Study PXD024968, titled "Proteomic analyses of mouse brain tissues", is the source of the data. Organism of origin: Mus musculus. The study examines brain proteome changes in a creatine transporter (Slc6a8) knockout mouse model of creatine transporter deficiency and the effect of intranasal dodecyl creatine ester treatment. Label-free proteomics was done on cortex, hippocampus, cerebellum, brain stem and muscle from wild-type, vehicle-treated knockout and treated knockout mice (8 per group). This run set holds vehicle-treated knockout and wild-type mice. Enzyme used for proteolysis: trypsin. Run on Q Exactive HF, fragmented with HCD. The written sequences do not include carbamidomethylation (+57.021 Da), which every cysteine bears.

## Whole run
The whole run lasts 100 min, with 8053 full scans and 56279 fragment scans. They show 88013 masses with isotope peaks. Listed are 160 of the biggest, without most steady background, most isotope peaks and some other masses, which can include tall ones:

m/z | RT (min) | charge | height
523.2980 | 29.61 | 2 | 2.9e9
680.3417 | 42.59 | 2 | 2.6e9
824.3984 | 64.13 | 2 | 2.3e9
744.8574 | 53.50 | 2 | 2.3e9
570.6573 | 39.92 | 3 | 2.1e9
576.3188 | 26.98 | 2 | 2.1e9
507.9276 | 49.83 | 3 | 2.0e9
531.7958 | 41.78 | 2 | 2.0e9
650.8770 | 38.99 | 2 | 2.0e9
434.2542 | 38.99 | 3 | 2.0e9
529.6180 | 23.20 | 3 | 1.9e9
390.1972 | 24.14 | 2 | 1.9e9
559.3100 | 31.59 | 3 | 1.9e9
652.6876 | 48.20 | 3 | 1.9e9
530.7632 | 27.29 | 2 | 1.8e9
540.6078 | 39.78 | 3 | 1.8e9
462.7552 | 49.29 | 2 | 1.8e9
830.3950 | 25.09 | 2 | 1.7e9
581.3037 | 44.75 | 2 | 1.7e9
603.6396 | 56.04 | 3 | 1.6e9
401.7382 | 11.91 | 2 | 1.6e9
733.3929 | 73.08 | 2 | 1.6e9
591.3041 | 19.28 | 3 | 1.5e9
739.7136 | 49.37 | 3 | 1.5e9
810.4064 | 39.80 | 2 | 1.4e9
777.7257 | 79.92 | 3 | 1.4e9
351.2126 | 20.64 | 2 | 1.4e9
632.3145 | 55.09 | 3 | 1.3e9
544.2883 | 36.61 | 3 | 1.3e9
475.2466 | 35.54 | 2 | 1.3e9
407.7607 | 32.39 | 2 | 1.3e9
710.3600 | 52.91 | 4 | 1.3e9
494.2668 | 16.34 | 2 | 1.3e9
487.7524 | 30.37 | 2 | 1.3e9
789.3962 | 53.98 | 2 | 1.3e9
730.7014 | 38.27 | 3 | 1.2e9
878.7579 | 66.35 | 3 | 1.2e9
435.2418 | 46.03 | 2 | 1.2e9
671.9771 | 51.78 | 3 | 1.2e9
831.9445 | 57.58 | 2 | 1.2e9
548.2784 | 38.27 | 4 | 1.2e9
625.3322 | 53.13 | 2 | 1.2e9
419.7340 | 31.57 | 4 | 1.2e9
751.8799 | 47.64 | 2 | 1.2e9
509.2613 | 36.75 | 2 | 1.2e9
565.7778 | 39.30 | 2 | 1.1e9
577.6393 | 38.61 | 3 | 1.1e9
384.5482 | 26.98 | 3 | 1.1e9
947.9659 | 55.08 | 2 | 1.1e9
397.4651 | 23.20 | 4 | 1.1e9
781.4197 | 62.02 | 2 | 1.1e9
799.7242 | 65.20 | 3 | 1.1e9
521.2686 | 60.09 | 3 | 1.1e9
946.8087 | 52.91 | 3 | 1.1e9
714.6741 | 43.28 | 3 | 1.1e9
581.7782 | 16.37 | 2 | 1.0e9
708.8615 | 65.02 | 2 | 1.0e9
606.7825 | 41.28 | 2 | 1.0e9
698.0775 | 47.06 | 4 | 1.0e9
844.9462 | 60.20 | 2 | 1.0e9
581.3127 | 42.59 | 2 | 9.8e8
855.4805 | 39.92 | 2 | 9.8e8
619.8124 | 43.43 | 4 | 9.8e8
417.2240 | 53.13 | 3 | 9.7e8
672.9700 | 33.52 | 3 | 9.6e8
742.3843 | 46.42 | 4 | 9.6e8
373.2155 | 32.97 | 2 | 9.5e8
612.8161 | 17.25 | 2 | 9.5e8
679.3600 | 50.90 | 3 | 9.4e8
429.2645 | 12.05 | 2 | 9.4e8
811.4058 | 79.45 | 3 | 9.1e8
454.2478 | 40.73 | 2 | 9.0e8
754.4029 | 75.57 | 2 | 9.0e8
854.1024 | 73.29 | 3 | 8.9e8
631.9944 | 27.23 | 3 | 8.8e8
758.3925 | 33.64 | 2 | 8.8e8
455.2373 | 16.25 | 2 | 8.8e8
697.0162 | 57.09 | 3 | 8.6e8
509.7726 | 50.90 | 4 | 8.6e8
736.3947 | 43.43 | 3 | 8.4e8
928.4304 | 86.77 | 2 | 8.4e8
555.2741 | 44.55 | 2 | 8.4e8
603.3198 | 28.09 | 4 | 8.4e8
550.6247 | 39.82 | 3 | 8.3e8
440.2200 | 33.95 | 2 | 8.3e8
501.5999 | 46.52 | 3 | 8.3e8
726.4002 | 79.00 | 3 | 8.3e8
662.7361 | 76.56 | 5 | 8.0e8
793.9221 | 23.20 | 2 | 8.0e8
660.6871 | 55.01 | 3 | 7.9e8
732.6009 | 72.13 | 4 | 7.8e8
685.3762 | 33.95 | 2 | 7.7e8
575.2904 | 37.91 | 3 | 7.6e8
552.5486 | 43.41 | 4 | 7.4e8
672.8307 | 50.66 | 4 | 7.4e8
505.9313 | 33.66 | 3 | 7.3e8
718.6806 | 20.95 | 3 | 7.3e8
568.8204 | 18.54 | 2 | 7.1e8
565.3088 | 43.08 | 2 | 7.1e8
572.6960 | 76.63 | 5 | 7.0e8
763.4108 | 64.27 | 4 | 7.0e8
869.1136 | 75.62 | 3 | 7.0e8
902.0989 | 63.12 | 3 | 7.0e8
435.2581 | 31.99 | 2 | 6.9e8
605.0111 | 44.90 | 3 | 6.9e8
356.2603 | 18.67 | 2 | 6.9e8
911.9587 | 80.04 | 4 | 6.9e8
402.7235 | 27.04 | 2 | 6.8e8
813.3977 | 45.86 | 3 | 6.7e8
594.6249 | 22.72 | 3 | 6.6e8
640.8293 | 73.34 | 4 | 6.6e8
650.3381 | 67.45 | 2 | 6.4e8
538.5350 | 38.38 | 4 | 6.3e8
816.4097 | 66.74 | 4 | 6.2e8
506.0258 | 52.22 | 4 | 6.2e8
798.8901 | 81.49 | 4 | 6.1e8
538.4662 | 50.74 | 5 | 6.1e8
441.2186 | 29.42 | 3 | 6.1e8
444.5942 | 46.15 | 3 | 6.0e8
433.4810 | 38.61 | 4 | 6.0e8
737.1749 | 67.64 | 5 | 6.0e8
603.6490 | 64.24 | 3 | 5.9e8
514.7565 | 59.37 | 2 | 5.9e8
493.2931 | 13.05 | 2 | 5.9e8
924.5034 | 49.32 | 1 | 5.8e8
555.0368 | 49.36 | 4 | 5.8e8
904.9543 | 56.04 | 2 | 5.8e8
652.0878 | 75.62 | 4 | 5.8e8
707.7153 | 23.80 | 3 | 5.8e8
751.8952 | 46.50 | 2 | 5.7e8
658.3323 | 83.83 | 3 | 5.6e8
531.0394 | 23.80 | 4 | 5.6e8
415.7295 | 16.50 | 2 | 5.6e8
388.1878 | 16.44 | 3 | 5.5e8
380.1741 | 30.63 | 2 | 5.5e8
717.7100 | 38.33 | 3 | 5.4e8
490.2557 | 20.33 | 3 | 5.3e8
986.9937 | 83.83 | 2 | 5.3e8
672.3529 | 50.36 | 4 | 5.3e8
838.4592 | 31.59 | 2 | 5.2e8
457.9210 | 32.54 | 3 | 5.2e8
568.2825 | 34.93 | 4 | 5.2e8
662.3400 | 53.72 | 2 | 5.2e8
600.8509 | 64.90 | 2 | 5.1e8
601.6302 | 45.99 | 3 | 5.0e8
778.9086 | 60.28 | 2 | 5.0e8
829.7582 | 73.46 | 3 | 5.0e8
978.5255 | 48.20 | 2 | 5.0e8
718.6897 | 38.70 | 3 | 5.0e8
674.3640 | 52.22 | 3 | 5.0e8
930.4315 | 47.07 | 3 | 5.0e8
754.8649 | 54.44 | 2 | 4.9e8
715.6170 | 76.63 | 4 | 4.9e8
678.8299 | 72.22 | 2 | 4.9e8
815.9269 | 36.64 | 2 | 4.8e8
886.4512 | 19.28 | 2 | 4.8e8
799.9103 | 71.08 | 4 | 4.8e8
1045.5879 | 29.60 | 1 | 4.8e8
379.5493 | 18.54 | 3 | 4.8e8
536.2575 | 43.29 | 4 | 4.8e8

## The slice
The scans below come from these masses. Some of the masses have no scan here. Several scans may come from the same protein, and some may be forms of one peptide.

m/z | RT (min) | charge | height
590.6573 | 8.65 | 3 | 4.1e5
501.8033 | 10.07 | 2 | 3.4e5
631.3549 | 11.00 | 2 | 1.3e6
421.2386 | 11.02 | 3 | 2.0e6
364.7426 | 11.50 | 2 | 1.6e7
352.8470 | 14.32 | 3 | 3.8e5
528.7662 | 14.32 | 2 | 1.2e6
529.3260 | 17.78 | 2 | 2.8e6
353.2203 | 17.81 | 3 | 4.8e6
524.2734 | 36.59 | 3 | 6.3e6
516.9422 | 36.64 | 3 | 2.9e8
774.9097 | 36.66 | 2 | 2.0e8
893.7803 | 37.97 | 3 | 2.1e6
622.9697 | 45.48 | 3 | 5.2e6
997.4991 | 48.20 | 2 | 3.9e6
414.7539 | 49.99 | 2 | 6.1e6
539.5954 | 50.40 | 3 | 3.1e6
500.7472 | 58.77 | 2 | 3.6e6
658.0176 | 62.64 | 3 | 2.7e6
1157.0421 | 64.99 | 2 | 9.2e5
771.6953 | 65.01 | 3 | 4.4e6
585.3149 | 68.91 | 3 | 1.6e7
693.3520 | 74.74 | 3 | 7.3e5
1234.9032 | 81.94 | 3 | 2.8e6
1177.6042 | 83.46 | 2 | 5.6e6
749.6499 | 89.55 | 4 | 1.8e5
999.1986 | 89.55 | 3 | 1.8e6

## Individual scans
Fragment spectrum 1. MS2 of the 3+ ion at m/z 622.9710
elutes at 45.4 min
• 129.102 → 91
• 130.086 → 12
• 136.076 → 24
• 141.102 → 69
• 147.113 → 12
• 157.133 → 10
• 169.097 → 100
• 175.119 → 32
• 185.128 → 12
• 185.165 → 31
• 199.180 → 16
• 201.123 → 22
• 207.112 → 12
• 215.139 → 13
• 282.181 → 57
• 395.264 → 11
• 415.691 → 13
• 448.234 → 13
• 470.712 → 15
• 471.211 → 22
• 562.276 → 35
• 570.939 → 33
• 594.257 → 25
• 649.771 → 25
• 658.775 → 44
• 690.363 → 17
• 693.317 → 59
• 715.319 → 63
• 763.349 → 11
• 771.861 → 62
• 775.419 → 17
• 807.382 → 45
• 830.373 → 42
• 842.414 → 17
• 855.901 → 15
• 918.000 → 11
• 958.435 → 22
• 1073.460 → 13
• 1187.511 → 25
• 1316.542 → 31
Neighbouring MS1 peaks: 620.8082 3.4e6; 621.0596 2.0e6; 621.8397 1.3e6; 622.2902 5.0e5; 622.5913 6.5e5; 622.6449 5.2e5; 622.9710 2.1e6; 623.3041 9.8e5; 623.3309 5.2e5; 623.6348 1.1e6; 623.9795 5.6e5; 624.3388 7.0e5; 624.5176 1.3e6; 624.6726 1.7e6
Annotation: a2 129.102 | int PA-CO 141.102 | int AL-CO 157.133 | int PA 169.097 | y1 175.119 | int AL 185.128 | int PAL 282.181 | int PALI 395.264 | y6^2+ 415.691 | y3 448.234 | y7-NH3^2+ 471.211 | y4 562.276 | y14^3+ 570.939 | y9^2+ 594.257 | y10-H2O^2+ 649.771 | y10^2+ 658.775 | y5 693.317 | y11^2+ 715.319 | y12-NH3^2+ 763.349 | y12^2+ 771.861 | y13^2+ 807.382 | y6 830.373 | y14^2+ 855.901 | y7 958.435 | y8 1073.460 | y9 1187.511 | y10 1316.542
Proposed peptide: GVPALIENDQHMNCIR (secure)
From: Glycogen debranching enzyme (Agl, F8VPN4)

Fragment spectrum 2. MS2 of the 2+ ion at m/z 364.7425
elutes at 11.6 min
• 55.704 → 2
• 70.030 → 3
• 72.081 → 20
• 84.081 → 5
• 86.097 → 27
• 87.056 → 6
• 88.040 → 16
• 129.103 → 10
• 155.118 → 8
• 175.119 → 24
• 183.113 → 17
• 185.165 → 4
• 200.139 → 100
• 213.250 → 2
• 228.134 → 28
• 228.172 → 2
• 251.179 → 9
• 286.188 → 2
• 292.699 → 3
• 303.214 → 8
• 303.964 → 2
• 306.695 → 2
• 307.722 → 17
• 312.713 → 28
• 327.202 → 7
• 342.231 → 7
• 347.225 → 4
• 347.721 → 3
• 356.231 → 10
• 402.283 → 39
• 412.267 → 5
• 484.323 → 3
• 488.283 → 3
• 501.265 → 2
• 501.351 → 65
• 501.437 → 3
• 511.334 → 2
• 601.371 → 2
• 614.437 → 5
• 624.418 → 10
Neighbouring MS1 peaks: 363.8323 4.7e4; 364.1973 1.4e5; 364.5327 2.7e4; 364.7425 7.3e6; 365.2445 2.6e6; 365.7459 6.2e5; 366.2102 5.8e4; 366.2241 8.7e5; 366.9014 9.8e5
Annotation: -
Proposed peptide: no confident match

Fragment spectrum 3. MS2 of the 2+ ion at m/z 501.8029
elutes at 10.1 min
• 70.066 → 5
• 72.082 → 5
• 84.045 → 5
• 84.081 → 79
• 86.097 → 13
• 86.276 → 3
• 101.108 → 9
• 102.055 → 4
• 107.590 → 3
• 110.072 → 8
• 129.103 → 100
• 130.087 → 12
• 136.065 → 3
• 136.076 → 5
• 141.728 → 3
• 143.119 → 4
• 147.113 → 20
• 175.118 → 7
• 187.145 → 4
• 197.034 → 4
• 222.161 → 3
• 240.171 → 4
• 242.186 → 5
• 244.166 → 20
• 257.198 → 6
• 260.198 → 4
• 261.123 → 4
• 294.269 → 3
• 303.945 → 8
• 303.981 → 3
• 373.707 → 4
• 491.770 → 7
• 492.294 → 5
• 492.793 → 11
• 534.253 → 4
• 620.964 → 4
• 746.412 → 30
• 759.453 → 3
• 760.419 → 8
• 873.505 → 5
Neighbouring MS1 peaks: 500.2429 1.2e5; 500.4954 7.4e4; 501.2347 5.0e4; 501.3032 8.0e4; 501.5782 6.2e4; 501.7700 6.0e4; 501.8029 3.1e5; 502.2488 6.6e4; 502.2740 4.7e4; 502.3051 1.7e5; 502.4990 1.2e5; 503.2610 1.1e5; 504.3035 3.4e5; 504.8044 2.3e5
Annotation: imm(P) 70.066 | imm(E-H2O) 84.045 | imm(K-NH3) 84.081 | imm(L/I) 86.097 | a1 101.108 | imm(E) 102.055 | y1-H2O 129.103 | y1-NH3 130.087 | imm(Y) 136.076 | y1 147.113 | b2-NH3 240.171 | y2 244.166 | b2 257.198 | y6^2+ 373.707 | precursor-H2O^2+ 492.793 | y6 746.412
Proposed peptide: KKPYLEPK (probable)
From: Ubiquitin carboxyl-terminal hydrolase 4 (Usp4, P35123)

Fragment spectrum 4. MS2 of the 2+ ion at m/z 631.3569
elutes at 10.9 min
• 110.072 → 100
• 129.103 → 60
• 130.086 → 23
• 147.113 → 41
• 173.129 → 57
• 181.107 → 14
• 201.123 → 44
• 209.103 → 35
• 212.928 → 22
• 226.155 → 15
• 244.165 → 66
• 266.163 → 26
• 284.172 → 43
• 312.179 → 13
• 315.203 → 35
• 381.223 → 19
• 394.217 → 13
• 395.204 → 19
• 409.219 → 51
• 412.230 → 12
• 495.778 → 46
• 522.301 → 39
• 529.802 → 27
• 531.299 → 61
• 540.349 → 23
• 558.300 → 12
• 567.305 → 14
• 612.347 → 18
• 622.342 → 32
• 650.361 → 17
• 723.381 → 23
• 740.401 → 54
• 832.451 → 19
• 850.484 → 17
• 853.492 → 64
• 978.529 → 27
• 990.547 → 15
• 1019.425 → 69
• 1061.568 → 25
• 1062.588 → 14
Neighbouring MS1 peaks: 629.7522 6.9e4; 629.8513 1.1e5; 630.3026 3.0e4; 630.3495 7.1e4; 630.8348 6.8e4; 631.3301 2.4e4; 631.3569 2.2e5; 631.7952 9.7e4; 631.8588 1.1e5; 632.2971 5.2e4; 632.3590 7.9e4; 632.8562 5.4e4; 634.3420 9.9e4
Annotation: imm(H) 110.072 | y1-H2O 129.103 | y1-NH3 130.086 | y1 147.113 | a2 173.129 | int AH-CO 181.107 | b2 201.123 | int AH 209.103 | a3 244.165 | y2-H2O 266.163 | y2 284.172 | a4 381.223 | y3-H2O 394.217 | y3-NH3 395.204 | b4 409.219 | y3 412.230 | y8^2+ 495.778 | b5 522.301 | y9^2+ 531.299 | b10^2+ 558.300 | y5 612.347 | b6 650.361 | y6-NH3 723.381 | y6 740.401 | b8 850.484 | y7 853.492 | b9 978.529 | y8 990.547
Proposed peptide: TVAHIQTVQHK (secure)
From: Long-chain specific acyl-CoA dehydrogenase, mitochondrial (Acadl, P51174)

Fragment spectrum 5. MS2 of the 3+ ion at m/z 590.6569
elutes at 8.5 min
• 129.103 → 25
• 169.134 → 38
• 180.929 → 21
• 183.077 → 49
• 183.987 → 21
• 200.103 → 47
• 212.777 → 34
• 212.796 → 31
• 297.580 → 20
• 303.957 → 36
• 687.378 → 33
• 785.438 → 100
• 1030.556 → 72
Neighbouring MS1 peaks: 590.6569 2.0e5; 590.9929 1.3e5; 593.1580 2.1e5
Annotation: y1-H2O 129.103 | b2-NH3 183.077 | b2 200.103 | y12^2+ 687.378 | y14^2+ 785.438 | y9 1030.556
Proposed peptide: AQPVQSKPQKVQTSDK picked at isotope +1 (uncertain)
From: Isoform 2 of PDZ and LIM domain protein 7 (Pdlim7, Q3TJD7-2), if the peptide is right

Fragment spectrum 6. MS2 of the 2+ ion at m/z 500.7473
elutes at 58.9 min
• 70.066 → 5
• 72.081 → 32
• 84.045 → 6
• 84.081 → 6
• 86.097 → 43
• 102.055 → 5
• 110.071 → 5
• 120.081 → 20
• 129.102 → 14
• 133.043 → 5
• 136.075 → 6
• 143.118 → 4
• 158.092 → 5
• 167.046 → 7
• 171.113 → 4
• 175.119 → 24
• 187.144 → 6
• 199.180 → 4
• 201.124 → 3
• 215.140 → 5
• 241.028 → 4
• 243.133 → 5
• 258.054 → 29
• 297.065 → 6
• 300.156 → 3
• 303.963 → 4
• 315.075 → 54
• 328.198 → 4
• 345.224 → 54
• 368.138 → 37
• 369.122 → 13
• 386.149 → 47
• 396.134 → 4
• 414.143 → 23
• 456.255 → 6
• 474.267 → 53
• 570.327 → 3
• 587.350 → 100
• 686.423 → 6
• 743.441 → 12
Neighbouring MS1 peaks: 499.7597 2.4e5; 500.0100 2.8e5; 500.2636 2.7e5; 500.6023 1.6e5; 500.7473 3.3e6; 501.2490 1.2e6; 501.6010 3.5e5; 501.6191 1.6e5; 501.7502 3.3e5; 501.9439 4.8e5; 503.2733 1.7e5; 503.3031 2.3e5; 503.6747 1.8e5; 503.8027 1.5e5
Annotation: -
Proposed peptide: unknown

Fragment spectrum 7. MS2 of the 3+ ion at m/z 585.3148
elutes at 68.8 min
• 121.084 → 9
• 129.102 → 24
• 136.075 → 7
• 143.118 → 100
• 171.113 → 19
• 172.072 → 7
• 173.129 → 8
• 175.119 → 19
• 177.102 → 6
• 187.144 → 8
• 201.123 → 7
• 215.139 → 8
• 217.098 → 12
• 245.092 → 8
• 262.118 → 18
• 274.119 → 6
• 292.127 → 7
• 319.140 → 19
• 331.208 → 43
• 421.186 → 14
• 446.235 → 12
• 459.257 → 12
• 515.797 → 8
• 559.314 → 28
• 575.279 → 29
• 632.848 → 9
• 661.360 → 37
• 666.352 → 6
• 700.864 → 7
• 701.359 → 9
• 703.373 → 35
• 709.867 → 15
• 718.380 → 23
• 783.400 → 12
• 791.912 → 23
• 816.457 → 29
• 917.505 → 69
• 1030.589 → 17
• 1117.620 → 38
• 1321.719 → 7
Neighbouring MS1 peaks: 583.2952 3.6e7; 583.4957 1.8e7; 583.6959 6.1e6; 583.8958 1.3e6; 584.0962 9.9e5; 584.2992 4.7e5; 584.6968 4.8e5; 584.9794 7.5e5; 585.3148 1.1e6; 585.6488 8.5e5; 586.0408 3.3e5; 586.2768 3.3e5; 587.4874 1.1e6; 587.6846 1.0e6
Annotation: a2 143.118 | b2 171.113 | int NG 172.072 | int SI-CO 173.129 | y1 175.119 | int IT-CO 187.144 | int SI 201.123 | int IT 215.139 | int FN 262.118 | int GFS-H2O 274.119 | int GFS 292.127 | int FNG 319.140 | y3 331.208 | y4 446.235 | y8^2+ 459.257 | y9^2+ 515.797 | y10^2+ 559.314 | y5 575.279 | y11^2+ 632.848 | y12^2+ 661.360 | y6 703.373 | y13-NH3^2+ 709.867 | y13^2+ 718.380 | y14-NH3^2+ 783.400 | y14^2+ 791.912 | y7 816.457 | y8 917.505 | y9 1030.589 | y10 1117.620 | y12 1321.719
Proposed peptide: GIFNGFSITLKEDGVR picked at isotope +1 (probable)
From: Solute carrier family 25 member 3 (Slc25a3, Q8VEM8)

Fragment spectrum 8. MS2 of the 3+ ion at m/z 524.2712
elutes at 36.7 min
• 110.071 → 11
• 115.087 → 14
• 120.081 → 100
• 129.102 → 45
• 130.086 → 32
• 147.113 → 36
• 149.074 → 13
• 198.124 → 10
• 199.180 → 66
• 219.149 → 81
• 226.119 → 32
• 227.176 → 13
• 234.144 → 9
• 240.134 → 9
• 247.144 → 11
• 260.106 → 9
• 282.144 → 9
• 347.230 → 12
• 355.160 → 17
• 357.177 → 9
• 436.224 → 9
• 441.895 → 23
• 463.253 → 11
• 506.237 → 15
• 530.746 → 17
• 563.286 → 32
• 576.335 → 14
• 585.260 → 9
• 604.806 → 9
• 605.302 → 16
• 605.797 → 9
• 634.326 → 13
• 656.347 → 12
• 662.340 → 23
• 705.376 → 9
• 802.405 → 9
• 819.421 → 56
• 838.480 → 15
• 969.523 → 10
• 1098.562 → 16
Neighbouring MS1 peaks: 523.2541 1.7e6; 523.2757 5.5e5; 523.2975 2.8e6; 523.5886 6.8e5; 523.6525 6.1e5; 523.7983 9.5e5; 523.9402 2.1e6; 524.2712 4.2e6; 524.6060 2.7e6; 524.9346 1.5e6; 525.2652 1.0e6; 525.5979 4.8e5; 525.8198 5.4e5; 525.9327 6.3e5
Annotation: imm(H) 110.071 | imm(F) 120.081 | y1-H2O 129.102 | y1-NH3 130.086 | y1 147.113 | int PQ-CO 198.124 | a2 219.149 | int PQ 226.119 | b2 247.144 | y3 347.230 | int PQE 355.160 | y12^3+ 441.895 | y11-H2O^2+ 604.806 | y11-NH3^2+ 605.302 | y12^2+ 662.340 | y8 838.480 | y9 969.523 | y10 1098.562
Proposed peptide: FVPQEMGPHTVTVK picked at isotope +1 (probable)
From: Filamin-C (Flnc, Q8VHX6)

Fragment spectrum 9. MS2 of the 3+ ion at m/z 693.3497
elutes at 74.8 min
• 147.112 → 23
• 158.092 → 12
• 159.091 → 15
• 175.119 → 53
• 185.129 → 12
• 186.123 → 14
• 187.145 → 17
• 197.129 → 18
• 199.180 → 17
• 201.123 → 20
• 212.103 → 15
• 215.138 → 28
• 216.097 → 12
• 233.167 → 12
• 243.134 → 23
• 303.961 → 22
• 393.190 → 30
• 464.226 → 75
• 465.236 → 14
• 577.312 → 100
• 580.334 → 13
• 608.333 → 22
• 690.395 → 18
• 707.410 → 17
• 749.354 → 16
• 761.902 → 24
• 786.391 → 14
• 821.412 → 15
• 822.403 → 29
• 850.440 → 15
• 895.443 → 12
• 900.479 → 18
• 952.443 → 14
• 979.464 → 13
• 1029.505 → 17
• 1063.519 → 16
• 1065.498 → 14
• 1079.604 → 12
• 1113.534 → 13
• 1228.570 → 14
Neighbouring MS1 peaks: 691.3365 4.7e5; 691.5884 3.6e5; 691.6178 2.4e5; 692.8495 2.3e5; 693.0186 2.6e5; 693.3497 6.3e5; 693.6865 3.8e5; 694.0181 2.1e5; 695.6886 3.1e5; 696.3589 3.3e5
Annotation: -
Proposed peptide: no peptide assigned

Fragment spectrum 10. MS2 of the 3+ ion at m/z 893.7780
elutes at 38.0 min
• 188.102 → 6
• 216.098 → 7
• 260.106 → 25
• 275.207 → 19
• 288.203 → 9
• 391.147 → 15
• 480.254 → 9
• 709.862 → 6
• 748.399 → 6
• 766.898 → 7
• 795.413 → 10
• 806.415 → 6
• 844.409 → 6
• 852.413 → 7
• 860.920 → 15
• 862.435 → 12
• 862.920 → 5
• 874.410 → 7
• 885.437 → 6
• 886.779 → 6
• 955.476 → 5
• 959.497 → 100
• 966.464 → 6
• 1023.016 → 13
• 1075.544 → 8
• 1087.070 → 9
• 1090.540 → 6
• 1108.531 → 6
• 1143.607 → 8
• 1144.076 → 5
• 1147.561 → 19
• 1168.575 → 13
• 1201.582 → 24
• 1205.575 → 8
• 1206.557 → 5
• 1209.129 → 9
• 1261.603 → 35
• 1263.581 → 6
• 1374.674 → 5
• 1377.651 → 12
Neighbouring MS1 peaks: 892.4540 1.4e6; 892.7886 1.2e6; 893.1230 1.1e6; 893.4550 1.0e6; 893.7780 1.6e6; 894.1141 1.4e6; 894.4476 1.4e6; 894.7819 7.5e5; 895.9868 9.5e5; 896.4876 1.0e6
Annotation: a2 188.102 | b2 216.098 | y2 288.203 | y8^2+ 480.254 | b12^2+ 709.862 | y6 748.399 | b13^2+ 766.898 | b15-NH3^2+ 852.413 | b15^2+ 860.920 | y7 862.435 | y8 959.497 | b17^2+ 966.464 | y9 1090.540 | y10 1147.561 | y20^2+ 1168.575 | b10-NH3 1201.582 | y11 1261.603 | y12 1374.674
Proposed peptide: NTKPYKKDENSINGMPNMTVELR (probable)
From: Glycogen debranching enzyme (Agl, F8VPN4)

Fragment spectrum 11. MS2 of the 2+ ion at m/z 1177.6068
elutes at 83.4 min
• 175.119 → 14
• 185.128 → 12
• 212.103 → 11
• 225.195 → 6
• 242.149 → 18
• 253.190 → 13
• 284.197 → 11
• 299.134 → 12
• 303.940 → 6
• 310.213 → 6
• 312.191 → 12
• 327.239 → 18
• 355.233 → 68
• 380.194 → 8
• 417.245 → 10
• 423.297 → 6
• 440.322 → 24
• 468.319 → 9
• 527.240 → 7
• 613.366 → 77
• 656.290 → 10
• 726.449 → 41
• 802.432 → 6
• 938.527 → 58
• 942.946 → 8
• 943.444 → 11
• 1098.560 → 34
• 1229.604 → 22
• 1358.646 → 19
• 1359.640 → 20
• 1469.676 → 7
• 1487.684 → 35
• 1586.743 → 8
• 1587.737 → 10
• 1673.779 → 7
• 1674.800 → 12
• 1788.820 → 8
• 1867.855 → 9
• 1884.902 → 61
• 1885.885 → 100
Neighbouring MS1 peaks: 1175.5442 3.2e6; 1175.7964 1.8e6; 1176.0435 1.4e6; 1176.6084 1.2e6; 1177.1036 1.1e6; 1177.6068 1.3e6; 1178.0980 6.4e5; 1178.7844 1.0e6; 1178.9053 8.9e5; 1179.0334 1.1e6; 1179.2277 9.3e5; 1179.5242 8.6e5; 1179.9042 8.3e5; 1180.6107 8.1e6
Annotation: -
Proposed peptide: unknown
Some peaks fit a peptide that may have been co-isolated: AILGLPNSVEEMCPDIPVLER (2+), giving y1 175.119 | b2 185.128 | b4 355.233 | y3 417.245 | b5 468.319 | y5 613.366 | y6 726.449 | y8 938.527 | y9 1098.560 | y10 1229.604 | y11 1358.646 | y12 1487.684 | y14 1673.779

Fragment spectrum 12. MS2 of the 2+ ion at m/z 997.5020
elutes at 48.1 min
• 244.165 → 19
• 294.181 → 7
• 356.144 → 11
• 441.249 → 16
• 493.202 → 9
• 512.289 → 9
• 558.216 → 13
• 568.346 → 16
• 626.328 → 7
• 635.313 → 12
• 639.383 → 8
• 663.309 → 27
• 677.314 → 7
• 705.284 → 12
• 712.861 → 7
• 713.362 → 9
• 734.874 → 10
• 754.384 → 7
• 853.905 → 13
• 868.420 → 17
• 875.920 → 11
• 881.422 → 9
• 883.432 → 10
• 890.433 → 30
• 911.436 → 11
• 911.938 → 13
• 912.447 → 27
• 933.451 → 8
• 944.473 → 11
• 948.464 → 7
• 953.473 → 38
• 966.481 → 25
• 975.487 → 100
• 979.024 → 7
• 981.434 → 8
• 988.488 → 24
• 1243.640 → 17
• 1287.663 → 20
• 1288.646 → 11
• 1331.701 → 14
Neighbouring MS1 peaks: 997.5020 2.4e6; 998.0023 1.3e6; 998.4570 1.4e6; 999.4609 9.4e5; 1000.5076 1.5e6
Annotation: y2 244.165 | int PEE 356.144 | int PEEH 493.202 | y5 568.346 | a6 635.313 | y6 639.383 | b6 663.309 | y13^2+ 734.874 | b16^2+ 875.920 | y16^2+ 912.447 | precursor-H2O^2+ 988.488 | y12 1331.701
Proposed peptide: VAPEEHPTLLTEAPLNPK plus a potassium ion in place of a proton (+37.956 Da), site not determined (uncertain)
From: Actin, alpha skeletal muscle (Acta1, P68134) (or a close relative), if the peptide is right

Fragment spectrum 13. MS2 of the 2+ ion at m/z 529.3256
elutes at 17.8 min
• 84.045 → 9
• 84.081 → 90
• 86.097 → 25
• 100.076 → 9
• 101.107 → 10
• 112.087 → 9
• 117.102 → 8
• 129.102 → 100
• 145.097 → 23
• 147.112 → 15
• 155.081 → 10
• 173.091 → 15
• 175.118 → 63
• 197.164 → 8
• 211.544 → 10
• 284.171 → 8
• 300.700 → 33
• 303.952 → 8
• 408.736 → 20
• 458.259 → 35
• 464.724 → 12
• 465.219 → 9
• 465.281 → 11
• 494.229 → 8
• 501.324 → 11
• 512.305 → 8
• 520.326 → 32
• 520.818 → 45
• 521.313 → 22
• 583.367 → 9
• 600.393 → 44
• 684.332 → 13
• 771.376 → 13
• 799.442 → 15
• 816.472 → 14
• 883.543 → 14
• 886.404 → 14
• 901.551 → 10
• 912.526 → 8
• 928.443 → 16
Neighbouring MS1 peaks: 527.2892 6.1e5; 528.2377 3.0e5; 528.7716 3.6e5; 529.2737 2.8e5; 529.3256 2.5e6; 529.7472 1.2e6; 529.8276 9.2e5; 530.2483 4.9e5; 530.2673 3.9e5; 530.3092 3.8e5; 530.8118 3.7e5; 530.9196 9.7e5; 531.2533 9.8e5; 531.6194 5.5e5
Annotation: imm(K-NH3) 84.081 | imm(L/I) 86.097 | a1 101.107 | imm(R-NH3) 112.087 | y1 175.118 | y5^2+ 300.700 | y7^2+ 408.736 | b4 458.259 | y8^2+ 465.281 | y4 501.324 | precursor-H2O^2+ 520.326 | precursor-NH3^2+ 520.818 | y5-NH3 583.367 | y5 600.393 | y7-NH3 799.442 | y7 816.472 | y8-NH3 912.526
Proposed peptide: KLTDVGIRR (secure)
From: Long-chain specific acyl-CoA dehydrogenase, mitochondrial (Acadl, P51174)

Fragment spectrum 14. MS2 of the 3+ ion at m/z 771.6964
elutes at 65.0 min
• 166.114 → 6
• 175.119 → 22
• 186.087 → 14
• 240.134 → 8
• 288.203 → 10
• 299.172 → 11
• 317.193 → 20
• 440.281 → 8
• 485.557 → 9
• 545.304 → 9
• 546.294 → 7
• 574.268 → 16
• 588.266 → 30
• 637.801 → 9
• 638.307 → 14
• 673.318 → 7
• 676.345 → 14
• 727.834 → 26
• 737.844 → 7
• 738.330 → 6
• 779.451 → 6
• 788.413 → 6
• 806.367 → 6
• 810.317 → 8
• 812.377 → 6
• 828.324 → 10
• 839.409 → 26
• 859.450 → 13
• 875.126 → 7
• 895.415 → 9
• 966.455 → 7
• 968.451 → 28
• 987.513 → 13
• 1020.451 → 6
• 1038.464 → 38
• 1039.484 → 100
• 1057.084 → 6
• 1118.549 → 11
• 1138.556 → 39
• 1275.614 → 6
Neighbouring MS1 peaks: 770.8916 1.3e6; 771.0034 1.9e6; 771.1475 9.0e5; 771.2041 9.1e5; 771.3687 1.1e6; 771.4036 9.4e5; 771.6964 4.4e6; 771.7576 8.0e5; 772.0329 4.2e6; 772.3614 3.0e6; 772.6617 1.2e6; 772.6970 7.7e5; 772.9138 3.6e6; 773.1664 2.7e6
Annotation: y1 175.119 | y3 317.193 | y5 545.304 | b10^2+ 588.266 | b11^2+ 637.801 | y11^2+ 638.307 | b12^2+ 673.318 | y6 676.345 | b13^2+ 737.844 | b7-H2O 810.317 | b7 828.324 | y7 839.409 | y8 968.451 | b9-H2O 1020.451 | b9 1038.464 | y9 1039.484 | y10 1138.556 | y11 1275.614
Proposed peptide: LDNCHSTPLHVAEYMLDAAR (secure)
From: Glycogen debranching enzyme (Agl, F8VPN4)

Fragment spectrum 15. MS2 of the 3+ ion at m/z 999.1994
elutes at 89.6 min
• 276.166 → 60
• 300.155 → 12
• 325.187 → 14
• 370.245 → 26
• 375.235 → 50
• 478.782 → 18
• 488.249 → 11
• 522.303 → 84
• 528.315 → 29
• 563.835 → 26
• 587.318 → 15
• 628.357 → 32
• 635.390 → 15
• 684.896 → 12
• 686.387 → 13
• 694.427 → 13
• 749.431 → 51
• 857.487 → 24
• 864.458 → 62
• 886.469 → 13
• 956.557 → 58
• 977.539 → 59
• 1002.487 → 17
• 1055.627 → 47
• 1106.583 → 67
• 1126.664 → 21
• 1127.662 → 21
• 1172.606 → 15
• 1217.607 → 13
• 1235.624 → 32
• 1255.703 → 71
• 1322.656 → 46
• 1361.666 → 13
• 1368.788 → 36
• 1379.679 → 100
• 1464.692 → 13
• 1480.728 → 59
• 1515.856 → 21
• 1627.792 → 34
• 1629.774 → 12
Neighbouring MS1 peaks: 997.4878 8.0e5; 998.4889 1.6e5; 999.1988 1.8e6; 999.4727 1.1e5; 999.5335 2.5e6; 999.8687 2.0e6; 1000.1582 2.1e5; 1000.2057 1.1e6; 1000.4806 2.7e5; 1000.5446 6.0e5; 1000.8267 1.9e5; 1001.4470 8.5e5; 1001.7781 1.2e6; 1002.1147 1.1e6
Annotation: y2 276.166 | int VAE 300.155 | int PNL 325.187 | b3 370.245 | y3 375.235 | b8^2+ 478.782 | int PNLY 488.249 | y4 522.303 | b9^2+ 528.315 | b10^2+ 563.835 | int PNLYV 587.318 | b11^2+ 628.357 | y5 635.390 | b12^2+ 684.896 | int PNLYVV 686.387 | b6 694.427 | y6 749.431 | b7 857.487 | y7 864.458 | b8 956.557 | y8 977.539 | b9 1055.627 | y9 1106.583 | b10 1126.664 | b10 isotope 1127.662 | y10-H2O 1217.607 | y10 1235.624 | b11 1255.703 | y11 1322.656 | y12-H2O 1361.666 | b12 1368.788 | y12 1379.679 | y13 1480.728 | b13 1515.856 | y14 1627.792
Proposed peptide: KLQPNLYVVAELFTGSEELDNIFVTR (secure)
From: Glycogen debranching enzyme (Agl, F8VPN4)

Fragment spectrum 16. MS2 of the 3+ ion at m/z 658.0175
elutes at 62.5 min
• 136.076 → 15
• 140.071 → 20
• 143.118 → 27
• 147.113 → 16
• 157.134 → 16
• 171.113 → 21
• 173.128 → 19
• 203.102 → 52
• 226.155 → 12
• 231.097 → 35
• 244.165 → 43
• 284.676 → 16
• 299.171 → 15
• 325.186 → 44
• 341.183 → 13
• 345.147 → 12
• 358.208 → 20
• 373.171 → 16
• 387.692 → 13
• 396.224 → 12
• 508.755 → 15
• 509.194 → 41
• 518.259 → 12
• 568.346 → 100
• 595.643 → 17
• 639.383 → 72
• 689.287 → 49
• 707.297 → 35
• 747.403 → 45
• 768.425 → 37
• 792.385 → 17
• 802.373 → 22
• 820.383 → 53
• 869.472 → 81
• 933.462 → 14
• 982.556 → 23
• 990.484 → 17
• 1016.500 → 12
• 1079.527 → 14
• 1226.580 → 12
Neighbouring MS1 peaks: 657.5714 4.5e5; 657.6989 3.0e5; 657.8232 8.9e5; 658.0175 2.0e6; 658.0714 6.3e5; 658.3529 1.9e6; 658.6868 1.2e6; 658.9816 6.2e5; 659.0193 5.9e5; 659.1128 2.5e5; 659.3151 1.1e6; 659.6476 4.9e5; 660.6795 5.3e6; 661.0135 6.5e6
Annotation: a2 143.118 | y1 147.113 | b2 171.113 | int TE-CO 203.102 | y2-H2O 226.155 | int TE 231.097 | y2 244.165 | y5^2+ 284.676 | int PLN 325.186 | y3-NH3 341.183 | y3 358.208 | int APLN 396.224 | y5 568.346 | y6 639.383 | int PEEH(ox)PT 707.297 | y7 768.425 | y8 869.472 | y9 982.556 | b9 990.484
Proposed peptide: VAPEEH(ox)PTLLTEAPLNPK (uncertain); else VAP(ox)EEHPTLLTEAPLNPK (outside chance); else VAPEEHP(ox)TLLTEAPLNPK (outside chance)
These differ only in where the modification sits.
From: Actin, alpha skeletal muscle (Acta1, P68134) (or a close relative), if the peptide is right

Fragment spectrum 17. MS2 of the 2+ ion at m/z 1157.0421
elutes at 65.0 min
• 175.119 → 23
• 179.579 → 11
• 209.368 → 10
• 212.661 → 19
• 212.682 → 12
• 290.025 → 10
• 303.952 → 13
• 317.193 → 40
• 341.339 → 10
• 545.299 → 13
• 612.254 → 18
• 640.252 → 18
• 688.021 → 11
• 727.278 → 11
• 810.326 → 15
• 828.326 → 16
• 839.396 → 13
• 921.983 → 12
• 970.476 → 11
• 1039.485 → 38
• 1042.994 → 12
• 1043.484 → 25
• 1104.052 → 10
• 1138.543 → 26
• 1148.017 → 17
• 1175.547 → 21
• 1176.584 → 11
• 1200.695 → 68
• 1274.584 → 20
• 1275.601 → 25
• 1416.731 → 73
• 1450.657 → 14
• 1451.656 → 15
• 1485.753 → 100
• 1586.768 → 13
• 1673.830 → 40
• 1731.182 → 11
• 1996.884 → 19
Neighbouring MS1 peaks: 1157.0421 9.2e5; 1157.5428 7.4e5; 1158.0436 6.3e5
The same neutral mass as scan 14, at another charge and at about the same time. Recurring here: scan 14's b7, y1, y3, y5, y7, y9, y10 and y11.
Annotation: y1 175.119 | y3 317.193 | y5 545.299 | a5 612.254 | b5 640.252 | b6 727.278 | b7-H2O 810.326 | b7 828.326 | y7 839.396 | y9 1039.485 | y18^2+ 1042.994 | y10 1138.543 | precursor-H2O^2+ 1148.017 | b10 1175.547 | b11 1274.584 | y11 1275.601 | y13 1485.753 | y14 1586.768 | y15 1673.830 | b17 1996.884
Proposed peptide: LDNCHSTPLHVAEYMLDAAR (secure)
From: Glycogen debranching enzyme (Agl, F8VPN4)

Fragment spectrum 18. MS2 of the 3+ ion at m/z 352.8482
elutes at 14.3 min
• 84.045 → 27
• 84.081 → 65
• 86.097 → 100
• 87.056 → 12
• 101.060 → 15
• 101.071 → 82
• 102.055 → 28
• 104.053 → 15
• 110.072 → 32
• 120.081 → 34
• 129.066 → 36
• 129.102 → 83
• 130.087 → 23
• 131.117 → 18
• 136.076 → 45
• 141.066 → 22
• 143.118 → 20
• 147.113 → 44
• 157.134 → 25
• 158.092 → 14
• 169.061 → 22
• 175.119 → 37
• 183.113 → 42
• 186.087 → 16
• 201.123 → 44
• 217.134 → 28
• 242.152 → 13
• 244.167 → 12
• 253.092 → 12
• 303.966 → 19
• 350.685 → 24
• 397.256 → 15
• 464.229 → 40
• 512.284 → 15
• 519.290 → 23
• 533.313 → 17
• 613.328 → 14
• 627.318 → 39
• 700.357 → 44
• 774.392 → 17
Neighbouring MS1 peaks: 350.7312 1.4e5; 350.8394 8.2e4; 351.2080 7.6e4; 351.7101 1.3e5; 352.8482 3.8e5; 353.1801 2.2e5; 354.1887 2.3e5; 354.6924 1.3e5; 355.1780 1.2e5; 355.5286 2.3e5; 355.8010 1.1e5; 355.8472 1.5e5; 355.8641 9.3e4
Annotation: imm(E-H2O) 84.045 | imm(K-NH3) 84.081 | imm(L/I) 86.097 | a2 101.071 | imm(E) 102.055 | imm(H) 110.072 | b2 129.066 | y1-H2O 129.102 | y1-NH3 130.087 | y1 147.113 | y6^2+ 350.685 | y3 397.256 | y4 512.284 | y5 613.328 | y6 700.357
Proposed peptide: GAEVSTDHLK (secure)
From: Striated muscle-specific serine/threonine-protein kinase (Speg, Q62407)

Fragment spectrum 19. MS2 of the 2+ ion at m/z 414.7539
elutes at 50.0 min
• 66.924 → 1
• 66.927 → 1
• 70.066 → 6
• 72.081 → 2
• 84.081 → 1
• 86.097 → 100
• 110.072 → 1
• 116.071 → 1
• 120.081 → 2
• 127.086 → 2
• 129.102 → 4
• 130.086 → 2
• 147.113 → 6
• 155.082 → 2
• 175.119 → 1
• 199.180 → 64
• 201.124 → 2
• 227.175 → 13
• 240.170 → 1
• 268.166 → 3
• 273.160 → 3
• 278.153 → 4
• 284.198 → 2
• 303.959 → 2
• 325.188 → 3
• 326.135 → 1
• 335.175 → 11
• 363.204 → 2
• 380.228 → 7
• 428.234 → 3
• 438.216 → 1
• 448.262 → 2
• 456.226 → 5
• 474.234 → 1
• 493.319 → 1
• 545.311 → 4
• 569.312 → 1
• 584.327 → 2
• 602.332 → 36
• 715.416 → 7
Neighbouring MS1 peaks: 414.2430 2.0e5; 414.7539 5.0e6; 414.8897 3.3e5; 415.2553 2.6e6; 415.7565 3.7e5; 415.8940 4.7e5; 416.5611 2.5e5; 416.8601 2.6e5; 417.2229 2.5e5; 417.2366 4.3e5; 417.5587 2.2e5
Annotation: imm(P) 70.066 | imm(K-NH3) 84.081 | imm(L/I) 86.097 | int GP-CO 127.086 | y1-H2O 129.102 | y1-NH3 130.086 | y1 147.113 | int GP 155.082 | a2 199.180 | b2 227.175 | int LGP 268.166 | y5^2+ 273.160 | y2 278.153 | b3 284.198 | int GPLG 325.188 | y3 335.175 | y4 448.262 | y5 545.311 | y6 602.332 | y7 715.416
Proposed peptide: LLGPLGMK (secure)
From: Glycogen debranching enzyme (Agl, F8VPN4)

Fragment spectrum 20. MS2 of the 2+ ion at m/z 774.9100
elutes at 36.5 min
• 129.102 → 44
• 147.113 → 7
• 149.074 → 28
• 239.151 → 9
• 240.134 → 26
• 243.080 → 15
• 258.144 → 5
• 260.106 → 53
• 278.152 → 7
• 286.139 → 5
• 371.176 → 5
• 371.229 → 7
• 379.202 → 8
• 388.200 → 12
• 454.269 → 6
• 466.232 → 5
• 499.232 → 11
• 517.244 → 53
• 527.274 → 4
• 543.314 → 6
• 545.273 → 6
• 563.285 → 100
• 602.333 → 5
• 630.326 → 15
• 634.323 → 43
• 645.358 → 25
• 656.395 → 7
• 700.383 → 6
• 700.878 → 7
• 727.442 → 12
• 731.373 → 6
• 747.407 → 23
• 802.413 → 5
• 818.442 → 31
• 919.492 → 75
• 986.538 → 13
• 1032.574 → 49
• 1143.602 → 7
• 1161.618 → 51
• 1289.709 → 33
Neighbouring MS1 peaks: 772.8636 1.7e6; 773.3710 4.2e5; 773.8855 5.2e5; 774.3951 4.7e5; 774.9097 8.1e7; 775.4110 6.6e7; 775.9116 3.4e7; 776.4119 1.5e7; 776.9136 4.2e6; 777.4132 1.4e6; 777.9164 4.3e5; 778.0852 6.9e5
Annotation: y1-H2O 129.102 | y1 147.113 | int KE-H2O 240.134 | b2-NH3 243.080 | int KE 258.144 | b2 260.106 | y2 278.152 | int PST 286.139 | b3-NH3 371.176 | int KEI 371.229 | y3 379.202 | b3 388.200 | y4 466.232 | b4-H2O 499.232 | b4 517.244 | y5-H2O 545.273 | y5 563.285 | a5 602.333 | b5 630.326 | y6 634.323 | y12^2+ 645.358 | y13-H2O^2+ 700.383 | y13-NH3^2+ 700.878 | b6 731.373 | y7 747.407 | b7 802.413 | y8 818.442 | y9 919.492 | b9 986.538 | y10 1032.574 | y11-H2O 1143.602 | y11 1161.618 | y12 1289.709
Proposed peptide: MQKEITALAPSTMK (secure)
From: Actin, alpha skeletal muscle (Acta1, P68134) (or a close relative)

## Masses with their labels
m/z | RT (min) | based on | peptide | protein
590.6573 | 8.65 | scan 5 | AQPVQSKPQKVQTSDK picked at isotope +1 (uncertain) | Pdlim7, if the peptide is right
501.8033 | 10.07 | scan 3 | KKPYLEPK | Usp4
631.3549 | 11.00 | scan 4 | TVAHIQTVQHK | Acadl
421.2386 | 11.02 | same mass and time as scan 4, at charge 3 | TVAHIQTVQHK | Acadl
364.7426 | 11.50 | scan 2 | unlabelled | -
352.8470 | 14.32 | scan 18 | GAEVSTDHLK | Speg
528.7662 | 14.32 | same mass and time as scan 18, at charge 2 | GAEVSTDHLK | Speg
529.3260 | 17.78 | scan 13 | KLTDVGIRR | Acadl
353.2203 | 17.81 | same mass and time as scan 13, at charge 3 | KLTDVGIRR | Acadl
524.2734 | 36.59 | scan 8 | FVPQEMGPHTVTVK picked at isotope +1 | Flnc
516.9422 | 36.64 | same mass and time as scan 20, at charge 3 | MQKEITALAPSTMK | Acta1 (or a close relative)
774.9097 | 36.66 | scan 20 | MQKEITALAPSTMK | Acta1 (or a close relative)
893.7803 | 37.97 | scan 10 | NTKPYKKDENSINGMPNMTVELR | Agl
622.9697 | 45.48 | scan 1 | GVPALIENDQHMNCIR | Agl
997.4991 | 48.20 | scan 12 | VAPEEHPTLLTEAPLNPK with a potassium ion in place of a proton (+37.956 Da); the site is not settled (only a guess) | Acta1 (or a close relative), if the peptide is right
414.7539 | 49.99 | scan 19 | LLGPLGMK | Agl
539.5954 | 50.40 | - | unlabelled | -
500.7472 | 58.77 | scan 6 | unlabelled | -
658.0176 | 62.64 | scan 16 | VAPEEH(ox)PTLLTEAPLNPK (only a guess) | Acta1 (or a close relative), if the peptide is right
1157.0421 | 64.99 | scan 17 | LDNCHSTPLHVAEYMLDAAR | Agl
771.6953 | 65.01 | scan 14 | LDNCHSTPLHVAEYMLDAAR | Agl
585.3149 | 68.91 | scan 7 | GIFNGFSITLKEDGVR picked at isotope +1 | Slc25a3
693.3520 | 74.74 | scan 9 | unlabelled | -
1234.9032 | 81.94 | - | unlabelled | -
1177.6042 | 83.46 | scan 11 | unlabelled | -
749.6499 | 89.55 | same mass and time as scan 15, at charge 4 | KLQPNLYVVAELFTGSEELDNIFVTR | Agl
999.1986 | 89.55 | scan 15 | KLQPNLYVVAELFTGSEELDNIFVTR | Agl

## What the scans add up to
- Scans 1, 10, 14, 15, 17 and 19: 5 peptides of Glycogen debranching enzyme (Agl, F8VPN4). These scans cover residues 270-285, 525-570, 785-807 and 1408-1415 of its 1532 residues.
- Scans 4 and 13: 2 peptides of Long-chain specific acyl-CoA dehydrogenase, mitochondrial (Acadl, P51174). These scans cover residues 43-51 and 323-333 of its 430 residues.